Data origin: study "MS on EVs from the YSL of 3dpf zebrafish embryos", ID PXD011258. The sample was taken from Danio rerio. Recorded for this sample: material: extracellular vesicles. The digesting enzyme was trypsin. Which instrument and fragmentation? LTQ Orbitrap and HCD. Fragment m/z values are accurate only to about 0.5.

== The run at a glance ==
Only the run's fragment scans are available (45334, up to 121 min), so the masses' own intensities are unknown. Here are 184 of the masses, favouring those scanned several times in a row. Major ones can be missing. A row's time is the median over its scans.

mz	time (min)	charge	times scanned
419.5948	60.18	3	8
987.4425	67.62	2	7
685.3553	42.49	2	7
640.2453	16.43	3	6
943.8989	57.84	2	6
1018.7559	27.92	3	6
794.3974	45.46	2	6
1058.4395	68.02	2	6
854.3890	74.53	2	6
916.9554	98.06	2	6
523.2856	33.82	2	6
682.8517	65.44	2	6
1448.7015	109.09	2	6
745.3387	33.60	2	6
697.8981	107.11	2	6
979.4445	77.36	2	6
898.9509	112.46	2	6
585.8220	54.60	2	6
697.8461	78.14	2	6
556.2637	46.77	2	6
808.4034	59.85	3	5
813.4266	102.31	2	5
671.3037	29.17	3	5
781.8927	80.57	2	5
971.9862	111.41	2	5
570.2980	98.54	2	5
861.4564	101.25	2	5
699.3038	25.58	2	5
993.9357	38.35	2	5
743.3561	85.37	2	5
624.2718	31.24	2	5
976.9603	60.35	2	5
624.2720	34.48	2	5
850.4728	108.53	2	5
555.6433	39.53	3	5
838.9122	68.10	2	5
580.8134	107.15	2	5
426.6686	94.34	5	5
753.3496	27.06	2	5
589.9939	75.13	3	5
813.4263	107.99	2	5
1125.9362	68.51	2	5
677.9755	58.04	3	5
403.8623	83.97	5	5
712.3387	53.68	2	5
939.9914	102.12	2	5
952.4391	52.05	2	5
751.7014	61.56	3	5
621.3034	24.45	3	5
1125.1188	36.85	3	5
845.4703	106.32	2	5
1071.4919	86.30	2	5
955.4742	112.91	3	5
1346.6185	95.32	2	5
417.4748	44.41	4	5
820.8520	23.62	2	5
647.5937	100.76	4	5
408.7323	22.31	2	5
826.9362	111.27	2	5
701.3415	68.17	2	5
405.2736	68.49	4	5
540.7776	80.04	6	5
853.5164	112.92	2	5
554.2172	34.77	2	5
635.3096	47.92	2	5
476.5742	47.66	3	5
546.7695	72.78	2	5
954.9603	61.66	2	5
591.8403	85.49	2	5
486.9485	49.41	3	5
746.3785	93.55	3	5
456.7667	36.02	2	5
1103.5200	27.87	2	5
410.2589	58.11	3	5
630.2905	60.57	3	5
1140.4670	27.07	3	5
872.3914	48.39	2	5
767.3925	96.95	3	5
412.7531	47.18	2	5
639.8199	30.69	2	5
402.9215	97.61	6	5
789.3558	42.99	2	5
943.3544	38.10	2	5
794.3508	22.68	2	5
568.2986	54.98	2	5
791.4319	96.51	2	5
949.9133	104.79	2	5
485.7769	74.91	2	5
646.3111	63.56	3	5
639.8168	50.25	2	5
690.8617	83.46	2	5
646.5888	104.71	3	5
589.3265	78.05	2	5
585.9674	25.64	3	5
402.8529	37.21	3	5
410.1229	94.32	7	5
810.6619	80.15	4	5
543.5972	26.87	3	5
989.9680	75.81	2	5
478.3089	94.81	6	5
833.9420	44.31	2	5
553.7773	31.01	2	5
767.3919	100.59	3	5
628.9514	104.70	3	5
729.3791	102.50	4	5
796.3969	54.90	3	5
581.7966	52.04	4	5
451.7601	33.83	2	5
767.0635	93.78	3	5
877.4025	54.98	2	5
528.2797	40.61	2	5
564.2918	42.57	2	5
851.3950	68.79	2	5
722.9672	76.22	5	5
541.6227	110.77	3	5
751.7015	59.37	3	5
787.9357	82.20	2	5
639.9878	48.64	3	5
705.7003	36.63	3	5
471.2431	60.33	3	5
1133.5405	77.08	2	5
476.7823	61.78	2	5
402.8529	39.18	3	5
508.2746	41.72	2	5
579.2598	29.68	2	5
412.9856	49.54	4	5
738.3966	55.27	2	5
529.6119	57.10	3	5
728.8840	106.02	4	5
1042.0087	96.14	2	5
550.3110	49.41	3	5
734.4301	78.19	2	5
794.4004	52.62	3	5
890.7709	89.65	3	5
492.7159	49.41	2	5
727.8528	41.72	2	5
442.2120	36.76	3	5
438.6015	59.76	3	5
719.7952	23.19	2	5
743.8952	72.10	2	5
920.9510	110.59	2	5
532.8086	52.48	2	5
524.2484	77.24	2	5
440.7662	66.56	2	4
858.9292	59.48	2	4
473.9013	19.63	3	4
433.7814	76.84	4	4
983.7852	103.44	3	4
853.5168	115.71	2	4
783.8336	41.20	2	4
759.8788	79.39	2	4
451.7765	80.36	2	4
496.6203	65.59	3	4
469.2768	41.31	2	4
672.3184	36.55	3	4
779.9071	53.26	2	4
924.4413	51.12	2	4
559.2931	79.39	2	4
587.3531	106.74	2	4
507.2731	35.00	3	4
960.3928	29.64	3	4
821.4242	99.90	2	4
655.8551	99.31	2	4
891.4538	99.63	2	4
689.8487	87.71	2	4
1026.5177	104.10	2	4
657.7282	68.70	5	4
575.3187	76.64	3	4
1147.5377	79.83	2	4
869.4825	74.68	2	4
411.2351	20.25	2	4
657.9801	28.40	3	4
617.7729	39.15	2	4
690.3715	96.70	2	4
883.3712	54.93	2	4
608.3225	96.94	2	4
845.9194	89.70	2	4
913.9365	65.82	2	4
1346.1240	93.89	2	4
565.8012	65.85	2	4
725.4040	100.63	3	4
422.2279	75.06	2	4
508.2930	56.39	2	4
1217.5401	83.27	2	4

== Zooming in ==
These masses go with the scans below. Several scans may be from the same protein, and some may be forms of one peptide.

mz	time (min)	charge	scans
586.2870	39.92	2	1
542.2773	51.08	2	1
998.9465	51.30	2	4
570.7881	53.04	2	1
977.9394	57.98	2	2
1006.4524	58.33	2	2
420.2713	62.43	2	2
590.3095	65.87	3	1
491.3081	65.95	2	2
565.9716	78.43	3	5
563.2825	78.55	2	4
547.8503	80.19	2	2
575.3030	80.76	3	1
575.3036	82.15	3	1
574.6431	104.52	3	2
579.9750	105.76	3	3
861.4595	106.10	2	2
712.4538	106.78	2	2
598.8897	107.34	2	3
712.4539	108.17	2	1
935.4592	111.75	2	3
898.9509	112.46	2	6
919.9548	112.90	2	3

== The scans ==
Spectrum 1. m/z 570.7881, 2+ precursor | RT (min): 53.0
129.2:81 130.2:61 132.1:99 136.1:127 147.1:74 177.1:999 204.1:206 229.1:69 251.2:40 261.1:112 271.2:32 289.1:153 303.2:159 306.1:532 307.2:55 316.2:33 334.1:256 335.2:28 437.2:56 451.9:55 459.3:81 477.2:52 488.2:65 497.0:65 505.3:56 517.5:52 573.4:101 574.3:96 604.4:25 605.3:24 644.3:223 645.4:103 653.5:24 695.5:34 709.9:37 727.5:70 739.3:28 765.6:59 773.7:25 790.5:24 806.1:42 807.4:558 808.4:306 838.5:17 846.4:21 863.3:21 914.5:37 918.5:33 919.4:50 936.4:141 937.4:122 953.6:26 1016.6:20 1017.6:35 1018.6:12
Top candidate: [Carbamidomethyl]-FEYANGVVGK
Probability: 80%
Ions assigned: 147.1 (y_1), 204.1 (y_2), 303.2 (y_3), 459.3 (y_5), 573.4 (y_6), 644.3 (y_7), 807.4 (y_8), 936.4 (y_9), 334.1 (b_2), 739.3 (b_6), 838.5 (b_7), 316.2 (b_2-H2O), 177.1 (a_1), 306.1 (a_2), 136.1 (immonium Y), 645.4 (y_7 iso1), 808.4 (y_8 iso1)

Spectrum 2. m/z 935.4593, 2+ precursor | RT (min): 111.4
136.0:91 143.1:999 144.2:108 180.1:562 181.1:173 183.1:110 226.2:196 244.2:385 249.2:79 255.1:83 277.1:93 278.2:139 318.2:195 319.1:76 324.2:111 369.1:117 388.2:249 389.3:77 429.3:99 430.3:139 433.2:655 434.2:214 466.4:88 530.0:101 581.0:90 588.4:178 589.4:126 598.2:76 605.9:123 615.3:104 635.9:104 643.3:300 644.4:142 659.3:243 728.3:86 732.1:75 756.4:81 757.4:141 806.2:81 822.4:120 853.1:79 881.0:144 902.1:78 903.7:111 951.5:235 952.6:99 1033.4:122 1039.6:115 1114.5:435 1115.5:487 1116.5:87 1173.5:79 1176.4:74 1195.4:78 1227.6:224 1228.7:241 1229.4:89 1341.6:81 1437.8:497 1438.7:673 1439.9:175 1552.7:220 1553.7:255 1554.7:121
Top candidate: [Carbamidomethyl]-LM[Oxidation]DPLLYEYAGTWPK
Probability: 90%
Ions assigned: 244.2 (y_2), 430.3 (y_3), 588.4 (y_5), 659.3 (y_6), 822.4 (y_7), 951.5 (y_8), 1114.5 (y_9), 1227.6 (y_10), 1437.8 (y_12), 1552.7 (y_13), 318.2 (b_2), 433.2 (b_3), 643.3 (b_5), 756.4 (b_6), 226.2 (y_2-H2O), 143.1 (a_1), 615.3 (a_5), 136.0 (immonium Y), 434.2 (b_3 iso1), 644.4 (b_5 iso1), 952.6 (y_8 iso1), 1553.7 (y_13 iso1)

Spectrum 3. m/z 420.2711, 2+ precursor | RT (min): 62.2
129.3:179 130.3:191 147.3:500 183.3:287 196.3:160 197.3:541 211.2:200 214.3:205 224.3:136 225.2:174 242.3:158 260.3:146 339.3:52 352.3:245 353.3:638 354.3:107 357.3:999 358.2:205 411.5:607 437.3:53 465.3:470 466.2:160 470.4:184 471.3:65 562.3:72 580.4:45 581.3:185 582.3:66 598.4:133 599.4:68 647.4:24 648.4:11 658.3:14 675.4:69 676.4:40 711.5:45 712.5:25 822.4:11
Top candidate: QLQIPIK
Probability: 99%
Ions assigned: 147.3 (y_1), 260.3 (y_2), 357.3 (y_3), 470.4 (y_4), 598.4 (y_5), 711.5 (y_6), 580.4 (b_5), 129.3 (y_1-H2O), 130.3 (y_1-NH3), 339.3 (y_3-H2O), 224.3 (b_2-H2O), 225.2 (b_2-NH3), 352.3 (b_3-H2O), 353.3 (b_3-NH3), 465.3 (b_4-H2O), 562.3 (b_5-H2O), 675.4 (b_6-H2O), 214.3 (a_2), 242.3 (b_2 or y_2-H2O), 411.5 (parent-H2O++), 354.3 (b_3-NH3 iso1), 358.2 (y_3 iso1), 466.2 (b_4-H2O iso1), 471.3 (y_4 iso1), 599.4 (y_5 iso1), 712.5 (y_6 iso1)

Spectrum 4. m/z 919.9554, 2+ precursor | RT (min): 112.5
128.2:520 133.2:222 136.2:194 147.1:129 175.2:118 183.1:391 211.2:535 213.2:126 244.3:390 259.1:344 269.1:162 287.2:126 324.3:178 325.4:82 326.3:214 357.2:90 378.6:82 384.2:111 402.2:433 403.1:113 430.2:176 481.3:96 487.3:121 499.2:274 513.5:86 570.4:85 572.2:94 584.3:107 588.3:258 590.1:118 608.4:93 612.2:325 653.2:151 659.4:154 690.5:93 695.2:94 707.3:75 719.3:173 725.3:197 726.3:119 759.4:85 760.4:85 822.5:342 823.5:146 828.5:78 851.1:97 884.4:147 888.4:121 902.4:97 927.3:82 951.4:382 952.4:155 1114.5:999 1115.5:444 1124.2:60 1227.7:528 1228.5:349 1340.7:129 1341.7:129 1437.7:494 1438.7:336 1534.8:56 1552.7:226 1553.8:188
Compared with scan 2, the neutral mass is about 31.01 Da lighter. Shared peaks include that scan's y_5, y_6, y_7, y_8, y_9, y_10, y_12 and y_13. Moved by the same mass: scan 2's b_2 to 287.2, b_3 to 402.2, b_5 to 612.2, b_6 to 725.3.
Top candidate: [Acetyl]-LMDPLLYEYAGTWPK
Probability: 50%
Ions assigned: 147.1 (y_1), 244.3 (y_2), 430.2 (y_3), 588.3 (y_5), 659.4 (y_6), 822.5 (y_7), 951.4 (y_8), 1114.5 (y_9), 1227.7 (y_10), 1340.7 (y_11), 1437.7 (y_12), 719.3 (y_12++), 1552.7 (y_13), 287.2 (b_2), 402.2 (b_3), 499.2 (b_4), 612.2 (b_5), 725.3 (b_6), 888.4 (b_7), 1534.8 (y_13-H2O), 269.1 (b_2-H2O), 384.2 (b_3-H2O), 481.3 (b_4-H2O), 707.3 (b_6-H2O), 128.2 (a_1), 259.1 (a_2), 584.3 (a_5), 136.2 (immonium Y), 403.1 (b_3 iso1), 726.3 (b_6 iso1), 823.5 (y_7 iso1), 952.4 (y_8 iso1), 1115.5 (y_9 iso1), 1228.5 (y_10 iso1), 1341.7 (y_11 iso1), 1438.7 (y_12 iso1), 1553.8 (y_13 iso1)

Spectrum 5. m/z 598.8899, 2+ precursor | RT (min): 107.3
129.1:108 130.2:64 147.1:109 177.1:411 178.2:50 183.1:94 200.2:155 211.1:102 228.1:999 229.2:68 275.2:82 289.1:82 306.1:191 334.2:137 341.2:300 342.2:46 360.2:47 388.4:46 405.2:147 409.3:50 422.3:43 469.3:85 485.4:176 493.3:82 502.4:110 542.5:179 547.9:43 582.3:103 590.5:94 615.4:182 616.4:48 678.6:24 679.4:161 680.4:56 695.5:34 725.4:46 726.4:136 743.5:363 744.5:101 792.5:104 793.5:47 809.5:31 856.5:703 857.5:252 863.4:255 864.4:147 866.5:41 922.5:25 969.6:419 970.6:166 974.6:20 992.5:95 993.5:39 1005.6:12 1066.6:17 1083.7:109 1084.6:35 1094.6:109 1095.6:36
Top candidate: LNILQLNLKK
Probability: 99%
Ions assigned: 147.1 (y_1), 275.2 (y_2), 388.4 (y_3), 502.4 (y_4), 615.4 (y_5), 743.5 (y_6), 856.5 (y_7), 969.6 (y_8), 485.4 (y_8++), 1083.7 (y_9), 542.5 (y_9++), 228.1 (b_2), 341.2 (b_3), 582.3 (b_5), 695.5 (b_6), 809.5 (b_7), 922.5 (b_8), 129.1 (y_1-H2O), 725.4 (y_6-H2O), 726.4 (y_6-NH3), 1066.6 (y_9-NH3), 211.1 (b_2-NH3), 678.6 (b_6-NH3), 792.5 (b_7-NH3), 200.2 (a_2), 616.4 (y_5 iso1), 744.5 (y_6 iso1), 793.5 (b_7-NH3 iso1), 857.5 (y_7 iso1), 970.6 (y_8 iso1), 1084.6 (y_9 iso1)

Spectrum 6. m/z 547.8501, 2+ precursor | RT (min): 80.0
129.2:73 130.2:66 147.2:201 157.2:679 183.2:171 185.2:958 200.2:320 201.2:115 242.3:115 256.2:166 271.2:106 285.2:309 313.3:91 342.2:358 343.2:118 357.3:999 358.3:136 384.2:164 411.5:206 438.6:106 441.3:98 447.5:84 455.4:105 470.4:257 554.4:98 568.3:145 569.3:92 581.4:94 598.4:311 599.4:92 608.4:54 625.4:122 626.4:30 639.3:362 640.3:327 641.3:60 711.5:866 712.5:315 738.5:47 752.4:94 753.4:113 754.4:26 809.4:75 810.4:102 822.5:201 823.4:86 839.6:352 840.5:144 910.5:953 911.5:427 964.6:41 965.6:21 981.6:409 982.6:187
Compared with scan 3, the neutral mass is about 255.16 Da heavier. The peaks in common include scan 3's y_1, y_3, y_4, y_5 and y_6.
Top candidate: LAAQLQIPIK
Probability: 99%
Ions assigned: 147.2 (y_1), 357.3 (y_3), 470.4 (y_4), 598.4 (y_5), 711.5 (y_6), 839.6 (y_7), 910.5 (y_8), 981.6 (y_9), 185.2 (b_2), 256.2 (b_3), 384.2 (b_4), 625.4 (b_6), 738.5 (b_7), 129.2 (y_1-H2O), 242.3 (y_2-H2O), 581.4 (y_5-NH3), 964.6 (y_9-NH3), 608.4 (b_6-NH3), 157.2 (a_2), 358.3 (y_3 iso1), 599.4 (y_5 iso1), 626.4 (b_6 iso1), 712.5 (y_6 iso1), 840.5 (y_7 iso1), 911.5 (y_8 iso1), 965.6 (y_9-NH3 iso1), 982.6 (y_9 iso1)

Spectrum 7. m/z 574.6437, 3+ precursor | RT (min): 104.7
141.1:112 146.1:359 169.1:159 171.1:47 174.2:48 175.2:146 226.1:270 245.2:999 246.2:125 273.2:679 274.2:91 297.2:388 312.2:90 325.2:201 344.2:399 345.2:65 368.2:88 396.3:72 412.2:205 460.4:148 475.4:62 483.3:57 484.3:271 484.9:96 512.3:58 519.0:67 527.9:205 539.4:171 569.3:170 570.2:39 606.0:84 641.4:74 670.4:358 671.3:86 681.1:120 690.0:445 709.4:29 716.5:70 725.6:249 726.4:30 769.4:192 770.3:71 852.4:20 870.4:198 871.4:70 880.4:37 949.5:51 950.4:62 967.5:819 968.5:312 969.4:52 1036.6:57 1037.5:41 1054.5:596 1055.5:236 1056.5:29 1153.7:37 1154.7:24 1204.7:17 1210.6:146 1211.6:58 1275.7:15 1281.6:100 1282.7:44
Top candidate: [Delta:H(2)C(2)]-VFAPAGVSPTVMNLHR
Probability: 85%
Ions assigned: 175.2 (y_1), 312.2 (y_2), 539.4 (y_4), 670.4 (y_5), 769.4 (y_6), 870.4 (y_7), 967.5 (y_8), 1054.5 (y_9), 527.9 (y_9++), 1153.7 (y_10), 1210.6 (y_11), 606.0 (y_11++), 1281.6 (y_12), 641.4 (y_12++), 690.0 (y_13++), 460.4 (y_13+++), 725.6 (y_14++), 273.2 (b_2), 344.2 (b_3), 512.3 (b_5), 569.3 (b_6), 852.4 (b_9), 949.5 (y_8-H2O), 475.4 (y_8-H2O++), 1036.6 (y_9-H2O), 519.0 (y_9-H2O++), 681.1 (y_13-H2O++), 716.5 (y_14-H2O++), 245.2 (a_2), 570.2 (b_6 iso1), 671.3 (y_5 iso1), 770.3 (y_6 iso1), 871.4 (y_7 iso1), 968.5 (y_8 iso1), 1055.5 (y_9 iso1), 1154.7 (y_10 iso1), 1211.6 (y_11 iso1), 1282.7 (y_12 iso1)

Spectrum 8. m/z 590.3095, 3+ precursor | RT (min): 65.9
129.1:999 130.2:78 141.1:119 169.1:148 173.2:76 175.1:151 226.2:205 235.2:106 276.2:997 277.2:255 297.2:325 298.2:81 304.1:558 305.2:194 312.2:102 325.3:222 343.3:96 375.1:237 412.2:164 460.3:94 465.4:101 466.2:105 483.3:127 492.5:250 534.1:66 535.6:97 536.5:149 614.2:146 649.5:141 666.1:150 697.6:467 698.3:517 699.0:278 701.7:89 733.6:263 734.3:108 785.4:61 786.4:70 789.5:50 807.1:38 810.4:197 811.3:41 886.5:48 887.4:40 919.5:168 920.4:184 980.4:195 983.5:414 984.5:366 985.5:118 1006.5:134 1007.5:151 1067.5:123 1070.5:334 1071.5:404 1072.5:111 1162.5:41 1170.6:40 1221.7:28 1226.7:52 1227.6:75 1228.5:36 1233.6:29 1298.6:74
Top candidate: [Carbamidomethyl]-VFAPAGVSPTVM[Oxidation]NLHR
Probability: 80%
Ions assigned: 175.1 (y_1), 312.2 (y_2), 785.4 (y_6), 886.5 (y_7), 983.5 (y_8), 492.5 (y_8++), 1070.5 (y_9), 535.6 (y_9++), 1226.7 (y_11), 614.2 (y_11++), 649.5 (y_12++), 698.3 (y_13++), 733.6 (y_14++), 807.1 (y_15++), 304.1 (b_2), 375.1 (b_3), 786.4 (b_8), 129.1 (a_1), 276.2 (a_2), 483.3 (y_8-H2O++ or y_14-H2O+++)

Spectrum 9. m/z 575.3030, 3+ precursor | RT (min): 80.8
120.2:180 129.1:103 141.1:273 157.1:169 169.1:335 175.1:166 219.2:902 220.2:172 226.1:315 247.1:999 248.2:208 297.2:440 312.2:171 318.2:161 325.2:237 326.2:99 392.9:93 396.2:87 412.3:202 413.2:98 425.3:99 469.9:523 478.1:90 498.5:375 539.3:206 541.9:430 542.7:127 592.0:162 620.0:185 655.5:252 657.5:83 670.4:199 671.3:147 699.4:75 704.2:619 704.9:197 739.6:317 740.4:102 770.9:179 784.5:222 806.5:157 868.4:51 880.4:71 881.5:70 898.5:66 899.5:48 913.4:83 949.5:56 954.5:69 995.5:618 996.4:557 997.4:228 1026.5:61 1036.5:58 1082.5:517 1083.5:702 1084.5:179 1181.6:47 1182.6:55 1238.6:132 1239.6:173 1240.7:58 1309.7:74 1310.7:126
Against scan 7, the neutral mass is about 1.98 Da heavier. Shared peaks include that scan's y_1, y_2, y_4 and y_5.
Top candidate: VFAPAGVSPT[Formyl]VMNLHR
Probability: 85%
Ions assigned: 175.1 (y_1), 312.2 (y_2), 425.3 (y_3), 539.3 (y_4), 670.4 (y_5), 898.5 (y_7), 995.5 (y_8), 498.5 (y_8++), 1082.5 (y_9), 541.9 (y_9++), 1181.6 (y_10), 1238.6 (y_11), 620.0 (y_11++), 1309.7 (y_12), 655.5 (y_12++), 704.2 (y_13++), 739.6 (y_14++), 247.1 (b_2), 318.2 (b_3), 478.1 (b_10++), 157.1 (y_1-H2O), 880.4 (y_7-H2O), 1036.5 (b_11-H2O), 219.2 (a_2), 1026.5 (a_11), 120.2 (immonium F), 899.5 (y_7 iso1)

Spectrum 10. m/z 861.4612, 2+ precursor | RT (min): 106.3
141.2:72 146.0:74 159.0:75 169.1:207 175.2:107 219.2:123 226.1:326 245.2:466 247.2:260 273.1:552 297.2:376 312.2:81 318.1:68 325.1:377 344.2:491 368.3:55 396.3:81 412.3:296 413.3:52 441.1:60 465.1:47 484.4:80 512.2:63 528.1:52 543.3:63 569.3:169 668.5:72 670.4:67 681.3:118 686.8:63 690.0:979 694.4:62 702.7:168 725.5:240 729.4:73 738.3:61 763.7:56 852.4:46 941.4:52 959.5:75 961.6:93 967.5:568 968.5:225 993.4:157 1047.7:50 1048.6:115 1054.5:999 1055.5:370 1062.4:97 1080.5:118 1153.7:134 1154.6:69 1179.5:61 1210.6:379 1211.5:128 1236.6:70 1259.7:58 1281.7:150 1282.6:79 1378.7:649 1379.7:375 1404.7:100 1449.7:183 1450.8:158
The same neutral mass as scan 7, at another charge, but 2 min later. The peaks in common include scan 7's y_5, y_8, y_9, y_10, y_11, y_12, y_13++ and y_14++.
Top candidate: [Delta:H(2)C(2)]-VFAPAGVSPTVMNLHR
Probability: 85%
Ions assigned: 175.2 (y_1), 312.2 (y_2), 670.4 (y_5), 967.5 (y_8), 484.4 (y_8++), 1054.5 (y_9), 1153.7 (y_10), 1210.6 (y_11), 1281.7 (y_12), 1378.7 (y_13), 690.0 (y_13++), 1449.7 (y_14), 725.5 (y_14++), 273.1 (b_2), 344.2 (b_3), 441.1 (b_4), 512.2 (b_5), 569.3 (b_6), 668.5 (b_7), 738.3 (b_8-NH3), 245.2 (a_2), 968.5 (y_8 iso1), 1055.5 (y_9 iso1), 1154.6 (y_10 iso1), 1211.5 (y_11 iso1), 1282.6 (y_12 iso1), 1379.7 (y_13 iso1), 1450.8 (y_14 iso1)

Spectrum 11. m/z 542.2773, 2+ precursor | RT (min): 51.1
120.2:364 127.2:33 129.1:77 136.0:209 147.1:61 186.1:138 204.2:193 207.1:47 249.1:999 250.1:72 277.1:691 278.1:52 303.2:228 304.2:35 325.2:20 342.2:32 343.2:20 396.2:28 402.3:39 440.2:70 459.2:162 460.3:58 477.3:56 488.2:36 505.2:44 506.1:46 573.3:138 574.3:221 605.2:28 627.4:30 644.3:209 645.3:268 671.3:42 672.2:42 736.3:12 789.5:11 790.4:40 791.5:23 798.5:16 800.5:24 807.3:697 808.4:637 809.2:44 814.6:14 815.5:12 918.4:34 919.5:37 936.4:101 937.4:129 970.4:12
Top candidate: FEYANGVVGK
Probability: 99%
Ions assigned: 147.1 (y_1), 204.2 (y_2), 303.2 (y_3), 402.3 (y_4), 459.2 (y_5), 573.3 (y_6), 644.3 (y_7), 807.3 (y_8), 936.4 (y_9), 277.1 (b_2), 440.2 (b_3), 937.4 (b_9), 129.1 (y_1-H2O), 186.1 (y_2-H2O), 790.4 (y_8-NH3), 918.4 (y_9-H2O), 249.1 (a_2), 136.0 (immonium Y), 460.3 (y_5 iso1), 791.5 (y_8-NH3 iso1)

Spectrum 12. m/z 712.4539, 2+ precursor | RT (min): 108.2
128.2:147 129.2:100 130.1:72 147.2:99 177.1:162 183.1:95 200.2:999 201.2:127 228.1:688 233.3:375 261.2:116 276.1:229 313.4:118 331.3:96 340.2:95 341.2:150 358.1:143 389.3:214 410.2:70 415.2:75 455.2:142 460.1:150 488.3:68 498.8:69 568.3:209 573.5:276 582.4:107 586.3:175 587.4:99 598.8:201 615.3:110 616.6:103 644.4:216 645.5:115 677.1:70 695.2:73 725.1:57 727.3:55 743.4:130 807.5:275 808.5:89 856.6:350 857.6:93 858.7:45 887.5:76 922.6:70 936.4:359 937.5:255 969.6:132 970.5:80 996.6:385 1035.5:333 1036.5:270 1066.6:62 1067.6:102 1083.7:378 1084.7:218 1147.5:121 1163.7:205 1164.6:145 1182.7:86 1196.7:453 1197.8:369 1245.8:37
Relative to scan 5, this peptide measures about 227.13 Da heavier. The peaks in common include scan 5's y_1, y_5, y_6, y_7, y_8 and y_9. Moved by the same mass, divided by the ion's charge: scan 5's b_2 to 455.2 (b_4 here), b_3 to 568.3 (b_5 here), b_6 to 922.6 (b_8 here), y_8++ to 598.8 (y_10++ here).
Top candidate: [Carbamidomethyl]-GILNILQLNLKK
Probability: 70%
Ions assigned: 147.2 (y_1), 615.3 (y_5), 743.4 (y_6), 856.6 (y_7), 969.6 (y_8), 1083.7 (y_9), 1196.7 (y_10), 598.8 (y_10++), 228.1 (b_2), 341.2 (b_3), 455.2 (b_4), 568.3 (b_5), 922.6 (b_8), 1066.6 (y_9-NH3), 200.2 (a_2), 857.6 (y_7 iso1), 970.5 (y_8 iso1), 1084.7 (y_9 iso1), 1197.8 (y_10 iso1)

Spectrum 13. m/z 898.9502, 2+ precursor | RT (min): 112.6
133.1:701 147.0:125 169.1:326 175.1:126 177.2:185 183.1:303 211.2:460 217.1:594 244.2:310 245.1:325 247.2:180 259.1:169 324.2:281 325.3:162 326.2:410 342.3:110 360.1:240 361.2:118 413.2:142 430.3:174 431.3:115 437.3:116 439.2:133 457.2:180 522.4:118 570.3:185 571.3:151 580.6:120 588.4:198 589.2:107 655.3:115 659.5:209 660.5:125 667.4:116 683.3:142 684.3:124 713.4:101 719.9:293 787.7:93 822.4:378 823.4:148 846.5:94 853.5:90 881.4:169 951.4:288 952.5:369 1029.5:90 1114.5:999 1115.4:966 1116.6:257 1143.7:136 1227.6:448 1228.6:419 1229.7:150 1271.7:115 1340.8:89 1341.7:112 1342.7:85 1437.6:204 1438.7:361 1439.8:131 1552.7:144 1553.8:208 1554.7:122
Relative to scan 2, the neutral mass is about 73.02 Da lighter. The peaks in common include that scan's y_5, y_6, y_7, y_8, y_9, y_10, y_12 and y_13. Moved by the same mass: scan 2's b_2 to 245.1, b_3 to 360.1, b_5 to 570.3, b_6 to 683.3.
Top candidate: LMDPLLYEYAGTWPK
Probability: 99%
Ions assigned: 147.0 (y_1), 244.2 (y_2), 430.3 (y_3), 588.4 (y_5), 659.5 (y_6), 822.4 (y_7), 951.4 (y_8), 1114.5 (y_9), 1227.6 (y_10), 1340.8 (y_11), 1437.6 (y_12), 1552.7 (y_13), 245.1 (b_2), 360.1 (b_3), 457.2 (b_4), 570.3 (b_5), 683.3 (b_6), 846.5 (b_7), 1553.8 (b_13), 413.2 (y_3-NH3), 342.3 (b_3-H2O), 439.2 (b_4-H2O), 217.1 (a_2), 655.3 (a_6), 823.4 (y_7 iso1), 1228.6 (y_10 iso1), 1554.7 (b_13 iso1)

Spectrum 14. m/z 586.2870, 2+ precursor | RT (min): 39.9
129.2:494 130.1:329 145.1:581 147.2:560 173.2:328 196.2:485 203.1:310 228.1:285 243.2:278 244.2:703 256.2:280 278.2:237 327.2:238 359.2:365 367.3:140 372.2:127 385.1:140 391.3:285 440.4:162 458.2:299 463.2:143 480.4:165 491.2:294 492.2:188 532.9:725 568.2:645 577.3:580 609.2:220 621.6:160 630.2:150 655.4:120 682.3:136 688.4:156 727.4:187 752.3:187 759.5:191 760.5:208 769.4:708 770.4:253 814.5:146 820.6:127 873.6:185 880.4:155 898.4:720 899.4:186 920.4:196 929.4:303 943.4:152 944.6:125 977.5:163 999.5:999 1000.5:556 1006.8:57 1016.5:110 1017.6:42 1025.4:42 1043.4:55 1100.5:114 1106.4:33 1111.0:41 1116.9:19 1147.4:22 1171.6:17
Top candidate: ATTENTYLMK
Probability: 99%
Ions assigned: 147.2 (y_1), 278.2 (y_2), 391.3 (y_3), 655.4 (y_5), 769.4 (y_6), 898.4 (y_7), 999.5 (y_8), 1100.5 (y_9), 173.2 (b_2), 1025.4 (b_9), 129.2 (y_1-H2O), 752.3 (y_6-NH3), 880.4 (y_7-H2O), 256.2 (b_3-H2O), 385.1 (b_4-H2O), 145.1 (a_2), 577.3 (parent-H2O++), 770.4 (y_6 iso1), 899.4 (y_7 iso1), 1000.5 (y_8 iso1)

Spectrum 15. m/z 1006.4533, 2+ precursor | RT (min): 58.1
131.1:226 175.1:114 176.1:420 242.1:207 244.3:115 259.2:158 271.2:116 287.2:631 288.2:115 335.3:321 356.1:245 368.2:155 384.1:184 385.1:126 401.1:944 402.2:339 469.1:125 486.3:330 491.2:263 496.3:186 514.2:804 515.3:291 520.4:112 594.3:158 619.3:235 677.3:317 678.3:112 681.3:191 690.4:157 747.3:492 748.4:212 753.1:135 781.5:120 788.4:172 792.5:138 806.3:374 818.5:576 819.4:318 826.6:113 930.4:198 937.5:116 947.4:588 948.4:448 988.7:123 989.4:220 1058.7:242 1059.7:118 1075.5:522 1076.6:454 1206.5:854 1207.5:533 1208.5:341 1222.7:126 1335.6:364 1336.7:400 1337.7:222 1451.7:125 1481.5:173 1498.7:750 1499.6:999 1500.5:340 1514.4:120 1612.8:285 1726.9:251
Top candidate: [Carbamidomethyl]-TQNIYEMQEAGAQGVC[Carbamidomethyl]R
Probability: 60%
Ions assigned: 175.1 (y_1), 335.3 (y_2), 491.2 (y_4), 619.3 (y_5), 690.4 (y_6), 747.3 (y_7), 818.5 (y_8), 947.4 (y_9), 1075.5 (y_10), 1206.5 (y_11), 1335.6 (y_12), 1498.7 (y_13), 287.2 (b_2), 401.1 (b_3), 514.2 (b_4), 677.3 (b_5), 806.3 (b_6), 937.5 (b_7), 930.4 (y_9-NH3), 1481.5 (y_13-NH3), 384.1 (b_3-NH3), 496.3 (b_4-H2O), 788.4 (b_6-H2O), 131.1 (a_1), 259.2 (a_2), 402.2 (b_3 iso1), 515.3 (b_4 iso1), 678.3 (b_5 iso1), 748.4 (y_7 iso1), 819.4 (y_8 iso1), 948.4 (y_9 iso1), 1207.5 (y_11 iso1)

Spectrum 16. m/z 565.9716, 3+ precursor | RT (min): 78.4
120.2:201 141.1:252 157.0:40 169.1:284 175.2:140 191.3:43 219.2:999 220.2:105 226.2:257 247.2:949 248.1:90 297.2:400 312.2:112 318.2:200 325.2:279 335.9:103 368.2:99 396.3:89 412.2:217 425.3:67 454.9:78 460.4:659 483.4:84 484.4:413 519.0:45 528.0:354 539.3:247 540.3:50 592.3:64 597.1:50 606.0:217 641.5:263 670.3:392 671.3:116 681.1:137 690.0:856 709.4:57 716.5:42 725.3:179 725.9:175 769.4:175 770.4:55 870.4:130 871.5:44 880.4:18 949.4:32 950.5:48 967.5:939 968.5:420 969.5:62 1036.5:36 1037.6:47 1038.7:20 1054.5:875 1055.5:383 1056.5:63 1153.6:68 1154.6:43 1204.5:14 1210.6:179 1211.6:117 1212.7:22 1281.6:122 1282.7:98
Compared with scan 10, this peptide measures about 26.01 Da lighter. The peaks in common include scan 10's y_8, y_8++, y_9, y_10, y_11, y_12, y_13++ and y_14++. Moved by the same mass: that scan's b_2 to 247.2, b_3 to 318.2.
Top candidate: VFAPAGVSPTVMNLHR
Probability: 99%
Ions assigned: 175.2 (y_1), 312.2 (y_2), 425.3 (y_3), 539.3 (y_4), 670.3 (y_5), 335.9 (y_5++), 769.4 (y_6), 870.4 (y_7), 967.5 (y_8), 484.4 (y_8++), 1054.5 (y_9), 528.0 (y_9++), 1153.6 (y_10), 1210.6 (y_11), 606.0 (y_11++), 1281.6 (y_12), 641.5 (y_12++), 690.0 (y_13++), 460.4 (y_13+++), 725.3 (y_14++), 247.2 (b_2), 318.2 (b_3), 949.4 (y_8-H2O), 950.5 (y_8-NH3), 1036.5 (y_9-H2O), 1037.6 (y_9-NH3), 519.0 (y_9-H2O++), 716.5 (y_14-H2O++), 219.2 (a_2), 120.2 (immonium F), 540.3 (y_4 iso1), 671.3 (y_5 iso1), 770.4 (y_6 iso1), 871.5 (y_7 iso1), 968.5 (y_8 iso1), 1038.7 (y_9-NH3 iso1), 1055.5 (y_9 iso1), 1154.6 (y_10 iso1), 1211.6 (y_11 iso1), 1282.7 (y_12 iso1)

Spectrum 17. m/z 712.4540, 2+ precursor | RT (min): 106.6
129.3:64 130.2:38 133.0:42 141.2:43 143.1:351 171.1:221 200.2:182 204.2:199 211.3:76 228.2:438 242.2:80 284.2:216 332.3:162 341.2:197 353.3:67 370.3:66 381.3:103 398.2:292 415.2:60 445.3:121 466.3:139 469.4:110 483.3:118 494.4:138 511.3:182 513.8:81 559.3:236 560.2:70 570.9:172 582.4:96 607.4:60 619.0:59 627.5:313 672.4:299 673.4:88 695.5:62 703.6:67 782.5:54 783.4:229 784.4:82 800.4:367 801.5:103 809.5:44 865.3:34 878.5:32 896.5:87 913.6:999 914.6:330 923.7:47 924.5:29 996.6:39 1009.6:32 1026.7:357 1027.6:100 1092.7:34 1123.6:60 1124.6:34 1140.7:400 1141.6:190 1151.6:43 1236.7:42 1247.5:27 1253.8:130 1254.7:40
Top candidate: GILNILQLNLK[Carbamidomethyl]K
Probability: 70%
Competing matches: GILNILQLNLKK[Carbamidomethyl], probability 5%
Ions assigned for the leading candidate: 332.3 (y_2), 445.3 (y_3), 559.3 (y_4), 672.4 (y_5), 800.4 (y_6), 913.6 (y_7), 1026.7 (y_8), 513.8 (y_8++), 1140.7 (y_9), 570.9 (y_9++), 1253.8 (y_10), 627.5 (y_10++), 171.1 (b_2), 284.2 (b_3), 398.2 (b_4), 511.3 (b_5), 1092.7 (b_10), 782.5 (y_6-H2O), 783.4 (y_6-NH3), 896.5 (y_7-NH3), 1009.6 (y_8-NH3), 1123.6 (y_9-NH3), 1236.7 (y_10-NH3), 381.3 (b_4-NH3), 494.4 (b_5-NH3), 607.4 (b_6-NH3), 143.1 (a_2), 370.3 (a_4), 483.3 (a_5), 703.6 (parent-H2O++), 560.2 (y_4 iso1), 673.4 (y_5 iso1), 784.4 (y_6-NH3 iso1), 801.5 (y_6 iso1), 914.6 (y_7 iso1), 1027.6 (y_8 iso1), 1124.6 (y_9-NH3 iso1), 1141.6 (y_9 iso1), 1254.7 (y_10 iso1)

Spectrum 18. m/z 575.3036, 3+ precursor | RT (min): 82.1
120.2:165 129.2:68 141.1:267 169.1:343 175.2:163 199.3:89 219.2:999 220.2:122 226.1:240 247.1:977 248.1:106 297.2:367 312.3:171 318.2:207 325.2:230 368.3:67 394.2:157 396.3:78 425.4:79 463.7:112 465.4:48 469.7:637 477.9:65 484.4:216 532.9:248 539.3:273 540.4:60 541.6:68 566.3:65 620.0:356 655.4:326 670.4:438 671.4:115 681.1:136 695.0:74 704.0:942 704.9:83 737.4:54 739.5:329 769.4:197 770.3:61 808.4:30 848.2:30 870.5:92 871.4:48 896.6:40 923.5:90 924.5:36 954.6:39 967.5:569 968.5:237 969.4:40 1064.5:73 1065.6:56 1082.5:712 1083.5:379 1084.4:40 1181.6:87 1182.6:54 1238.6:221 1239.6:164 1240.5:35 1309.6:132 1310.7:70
Same precursor as scan 9. A modification may sit on another residue here, which would move the fragments between the two sites. Shared peaks include that scan's y_9, y_10, y_11, y_11++, y_12, y_12++, y_13++ and y_14++.
Top candidate: VFAPAGVS[Formyl]PTVMNLHR
Probability: 90%
Ions assigned: 175.2 (y_1), 312.3 (y_2), 425.4 (y_3), 539.3 (y_4), 670.4 (y_5), 769.4 (y_6), 870.5 (y_7), 967.5 (y_8), 484.4 (y_8++), 1082.5 (y_9), 1181.6 (y_10), 1238.6 (y_11), 620.0 (y_11++), 1309.6 (y_12), 655.4 (y_12++), 704.0 (y_13++), 739.5 (y_14++), 247.1 (b_2), 318.2 (b_3), 1064.5 (y_9-H2O), 532.9 (y_9-H2O++), 695.0 (y_13-H2O++), 219.2 (a_2), 469.7 (y_13+++ or b_10-H2O++), 120.2 (immonium F), 540.4 (y_4 iso1), 671.4 (y_5 iso1), 770.3 (y_6 iso1), 871.4 (y_7 iso1), 968.5 (y_8 iso1), 1065.6 (y_9-H2O iso1), 1083.5 (y_9 iso1), 1182.6 (y_10 iso1), 1239.6 (y_11 iso1), 1310.7 (y_12 iso1)

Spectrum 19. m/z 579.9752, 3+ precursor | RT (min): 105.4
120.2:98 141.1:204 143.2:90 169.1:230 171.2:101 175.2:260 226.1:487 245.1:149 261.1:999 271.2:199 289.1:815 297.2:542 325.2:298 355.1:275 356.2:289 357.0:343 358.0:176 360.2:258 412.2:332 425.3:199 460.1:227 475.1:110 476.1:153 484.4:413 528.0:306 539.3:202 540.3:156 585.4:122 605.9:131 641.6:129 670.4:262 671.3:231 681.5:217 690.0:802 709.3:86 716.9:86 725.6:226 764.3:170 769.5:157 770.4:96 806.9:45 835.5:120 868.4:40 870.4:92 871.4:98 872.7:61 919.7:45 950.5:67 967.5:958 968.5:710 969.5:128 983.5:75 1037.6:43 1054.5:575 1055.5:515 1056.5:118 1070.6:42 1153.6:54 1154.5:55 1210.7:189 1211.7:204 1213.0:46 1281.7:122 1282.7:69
Relative to scan 16, this peptide measures about 42.01 Da heavier. The peaks in common include that scan's y_9++, y_10, y_11, y_11++, y_12, y_12++, y_13++ and y_14++. Moved by the same mass: that scan's b_2 to 289.1, b_3 to 360.2.
Top candidate: [Acetyl]-VFAPAGVSPTVMNLHR
Probability: 80%
Ions assigned: 175.2 (y_1), 425.3 (y_3), 539.3 (y_4), 670.4 (y_5), 769.5 (y_6), 870.4 (y_7), 967.5 (y_8), 484.4 (y_8++), 1054.5 (y_9), 528.0 (y_9++), 1153.6 (y_10), 1210.7 (y_11), 605.9 (y_11++), 1281.7 (y_12), 641.6 (y_12++), 690.0 (y_13++), 725.6 (y_14++), 289.1 (b_2), 360.2 (b_3), 585.4 (b_6), 868.4 (b_9), 950.5 (y_8-NH3), 1037.6 (y_9-NH3), 271.2 (b_2-H2O), 261.1 (a_2), 120.2 (immonium F), 770.4 (y_6 iso1), 968.5 (y_8 iso1), 1282.7 (y_12 iso1)

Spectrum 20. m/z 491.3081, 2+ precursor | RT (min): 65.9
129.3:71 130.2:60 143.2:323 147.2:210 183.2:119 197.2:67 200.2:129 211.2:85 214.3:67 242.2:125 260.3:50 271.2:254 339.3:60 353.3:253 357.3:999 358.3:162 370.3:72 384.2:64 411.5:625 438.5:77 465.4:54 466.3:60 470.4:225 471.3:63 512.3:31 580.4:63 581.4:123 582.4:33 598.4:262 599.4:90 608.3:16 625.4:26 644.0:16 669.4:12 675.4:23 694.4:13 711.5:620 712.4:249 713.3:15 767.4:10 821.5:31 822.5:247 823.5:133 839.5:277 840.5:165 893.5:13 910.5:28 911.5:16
Compared with scan 6, the neutral mass is about 113.08 Da lighter. Recurring here: scan 6's y_1, y_3, y_4, y_5, y_6, y_7 and y_8. Moved by the same mass: scan 6's b_3 to 143.2 (b_2 here), b_4 to 271.2 (b_3 here), b_6 to 512.3 (b_5 here), b_7 to 625.4 (b_6 here).
Top candidate: AAQLQIPIK
Probability: 99%
Ions assigned: 147.2 (y_1), 260.3 (y_2), 357.3 (y_3), 470.4 (y_4), 598.4 (y_5), 711.5 (y_6), 839.5 (y_7), 910.5 (y_8), 143.2 (b_2), 271.2 (b_3), 384.2 (b_4), 512.3 (b_5), 625.4 (b_6), 129.3 (y_1-H2O), 242.2 (y_2-H2O), 339.3 (y_3-H2O), 580.4 (y_5-H2O), 581.4 (y_5-NH3), 821.5 (y_7-H2O), 822.5 (y_7-NH3), 358.3 (y_3 iso1), 471.3 (y_4 iso1), 582.4 (y_5-NH3 iso1), 599.4 (y_5 iso1), 712.4 (y_6 iso1), 823.5 (y_7-NH3 iso1), 840.5 (y_7 iso1), 911.5 (y_8 iso1)

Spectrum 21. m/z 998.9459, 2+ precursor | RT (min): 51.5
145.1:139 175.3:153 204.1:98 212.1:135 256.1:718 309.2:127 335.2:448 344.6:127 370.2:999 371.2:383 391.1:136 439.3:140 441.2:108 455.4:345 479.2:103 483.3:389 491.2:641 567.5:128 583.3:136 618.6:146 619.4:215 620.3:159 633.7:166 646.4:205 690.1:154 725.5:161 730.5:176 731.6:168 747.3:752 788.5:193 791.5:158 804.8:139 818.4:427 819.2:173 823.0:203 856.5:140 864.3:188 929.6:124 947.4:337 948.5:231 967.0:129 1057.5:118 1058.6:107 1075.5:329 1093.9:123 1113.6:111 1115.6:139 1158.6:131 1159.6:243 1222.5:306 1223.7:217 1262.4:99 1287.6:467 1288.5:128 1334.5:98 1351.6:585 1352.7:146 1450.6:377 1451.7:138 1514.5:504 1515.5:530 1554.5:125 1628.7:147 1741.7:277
Top candidate: [Delta:H(2)C(2)]-TQNIYEM[Oxidation]QEAGAQGVC[Carbamidomethyl]R
Probability: 85%
Ions assigned: 175.3 (y_1), 335.2 (y_2), 491.2 (y_4), 619.4 (y_5), 747.3 (y_7), 818.4 (y_8), 947.4 (y_9), 1075.5 (y_10), 1222.5 (y_11), 1351.6 (y_12), 1514.5 (y_13), 1741.7 (y_15), 256.1 (b_2), 370.2 (b_3), 483.3 (b_4), 646.4 (b_5), 1057.5 (y_10-H2O), 1334.5 (y_12-NH3), 948.5 (y_9 iso1), 1223.7 (y_11 iso1), 1352.7 (y_12 iso1), 1515.5 (y_13 iso1)

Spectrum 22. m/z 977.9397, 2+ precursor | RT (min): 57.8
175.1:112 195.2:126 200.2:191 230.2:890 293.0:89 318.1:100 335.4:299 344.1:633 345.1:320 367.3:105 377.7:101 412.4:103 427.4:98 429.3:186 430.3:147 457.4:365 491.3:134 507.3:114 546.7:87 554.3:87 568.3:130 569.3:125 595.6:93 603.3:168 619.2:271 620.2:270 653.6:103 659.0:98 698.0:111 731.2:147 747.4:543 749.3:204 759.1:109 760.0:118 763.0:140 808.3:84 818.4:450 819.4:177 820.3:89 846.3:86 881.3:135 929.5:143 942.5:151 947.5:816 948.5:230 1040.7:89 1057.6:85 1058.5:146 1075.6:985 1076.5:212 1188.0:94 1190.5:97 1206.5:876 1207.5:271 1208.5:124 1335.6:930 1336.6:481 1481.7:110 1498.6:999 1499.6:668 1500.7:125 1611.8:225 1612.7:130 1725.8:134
Relative to scan 21, this peptide measures about 42.01 Da lighter. Shared peaks include that scan's y_1, y_2, y_4, y_5, y_7, y_8, y_9 and y_10.
Top candidate: TQNIYEMQEAGAQGVC[Carbamidomethyl]R
Probability: 99%
Ions assigned: 175.1 (y_1), 335.4 (y_2), 491.3 (y_4), 619.2 (y_5), 747.4 (y_7), 818.4 (y_8), 947.5 (y_9), 1075.6 (y_10), 1206.5 (y_11), 1335.6 (y_12), 1498.6 (y_13), 1611.8 (y_14), 1725.8 (y_15), 230.2 (b_2), 344.1 (b_3), 457.4 (b_4), 749.3 (b_6), 318.1 (y_2-NH3), 929.5 (y_9-H2O), 1058.5 (y_10-NH3), 1481.7 (y_13-NH3), 603.3 (b_5-NH3), 731.2 (b_6-H2O), 1190.5 (b_10-H2O), 429.3 (a_4), 819.4 (y_8 iso1), 948.5 (y_9 iso1), 1076.5 (y_10 iso1), 1207.5 (y_11 iso1), 1499.6 (y_13 iso1), 1612.7 (y_14 iso1)

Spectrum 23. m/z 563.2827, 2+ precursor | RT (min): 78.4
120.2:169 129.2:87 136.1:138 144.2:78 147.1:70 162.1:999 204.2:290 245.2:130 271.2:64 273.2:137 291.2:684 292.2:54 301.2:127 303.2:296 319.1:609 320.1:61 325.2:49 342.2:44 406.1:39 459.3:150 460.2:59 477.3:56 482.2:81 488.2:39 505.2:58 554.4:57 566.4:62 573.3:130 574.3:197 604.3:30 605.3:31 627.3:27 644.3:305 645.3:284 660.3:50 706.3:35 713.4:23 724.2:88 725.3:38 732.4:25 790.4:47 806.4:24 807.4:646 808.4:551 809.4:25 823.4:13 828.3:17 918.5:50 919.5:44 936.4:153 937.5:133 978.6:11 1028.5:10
Relative to scan 11, this peptide measures about 42.01 Da heavier. Shared peaks include that scan's y_1, y_2, y_3, y_5, y_6, y_7, y_8 and y_9. Shifted by that mass: scan 11's b_2 to 319.1, b_3 to 482.2.
Top candidate: [Acetyl]-FEYANGVVGK
Probability: 85%
Ions assigned: 147.1 (y_1), 204.2 (y_2), 303.2 (y_3), 459.3 (y_5), 573.3 (y_6), 644.3 (y_7), 807.4 (y_8), 936.4 (y_9), 319.1 (b_2), 482.2 (b_3), 724.2 (b_6), 823.4 (b_7), 129.2 (y_1-H2O), 627.3 (y_7-NH3), 790.4 (y_8-NH3), 918.5 (y_9-H2O), 301.2 (b_2-H2O), 706.3 (b_6-H2O), 806.4 (b_7-NH3), 162.1 (a_1), 291.2 (a_2), 554.4 (parent-H2O++), 120.2 (immonium F), 136.1 (immonium Y), 460.2 (y_5 iso1), 725.3 (b_6 iso1)

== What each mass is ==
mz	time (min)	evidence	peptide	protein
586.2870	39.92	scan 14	ATTENTYLMK	vtg1
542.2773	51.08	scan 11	FEYANGVVGK	vtg1
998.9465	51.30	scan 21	[Delta:H(2)C(2)]-TQNIYEM[Oxidation]QEAGAQGVC[Carbamidomethyl]R	vtg1
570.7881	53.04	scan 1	[Carbamidomethyl]-FEYANGVVGK (uncertain)	vtg1, if the peptide is right
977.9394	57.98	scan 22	TQNIYEMQEAGAQGVC[Carbamidomethyl]R	vtg1
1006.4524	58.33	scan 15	[Carbamidomethyl]-TQNIYEMQEAGAQGVC[Carbamidomethyl]R (uncertain)	vtg1, if the peptide is right
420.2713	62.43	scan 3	QLQIPIK	vtg1
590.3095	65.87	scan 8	[Carbamidomethyl]-VFAPAGVSPTVM[Oxidation]NLHR (uncertain)	vtg1, if the peptide is right
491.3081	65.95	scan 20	AAQLQIPIK	vtg1
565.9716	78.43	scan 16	VFAPAGVSPTVMNLHR	vtg1
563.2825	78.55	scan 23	[Acetyl]-FEYANGVVGK	vtg1
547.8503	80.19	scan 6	LAAQLQIPIK	vtg1
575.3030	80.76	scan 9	VFAPAGVSPT[Formyl]VMNLHR	vtg1
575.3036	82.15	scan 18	VFAPAGVS[Formyl]PTVMNLHR	vtg1
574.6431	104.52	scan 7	[Delta:H(2)C(2)]-VFAPAGVSPTVMNLHR	vtg1
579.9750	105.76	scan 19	[Acetyl]-VFAPAGVSPTVMNLHR (uncertain)	vtg1, if the peptide is right
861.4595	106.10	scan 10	[Delta:H(2)C(2)]-VFAPAGVSPTVMNLHR	vtg1
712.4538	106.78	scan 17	GILNILQLNLK[Carbamidomethyl]K (uncertain)	vtg1, if the peptide is right
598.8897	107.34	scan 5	LNILQLNLKK	vtg1
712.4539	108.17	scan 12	[Carbamidomethyl]-GILNILQLNLKK (uncertain)	vtg1, if the peptide is right
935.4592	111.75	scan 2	[Carbamidomethyl]-LM[Oxidation]DPLLYEYAGTWPK	vtg1
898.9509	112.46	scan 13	LMDPLLYEYAGTWPK	vtg1
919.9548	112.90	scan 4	[Acetyl]-LMDPLLYEYAGTWPK (uncertain)	vtg1, if the peptide is right

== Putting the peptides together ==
- Scans 2, 3, 5, 6, 7, 9, 10, 11, 13, 14, 16, 18, 20, 21, 22 and 23: 9 peptides of Vitellogenin 1 (vtg1, Q1LWN2). These scans cover residues 62-86, 99-134 and 137-163 of its 1362 residues. Scans 1, 4, 8, 12, 15, 17 and 19 may belong here too.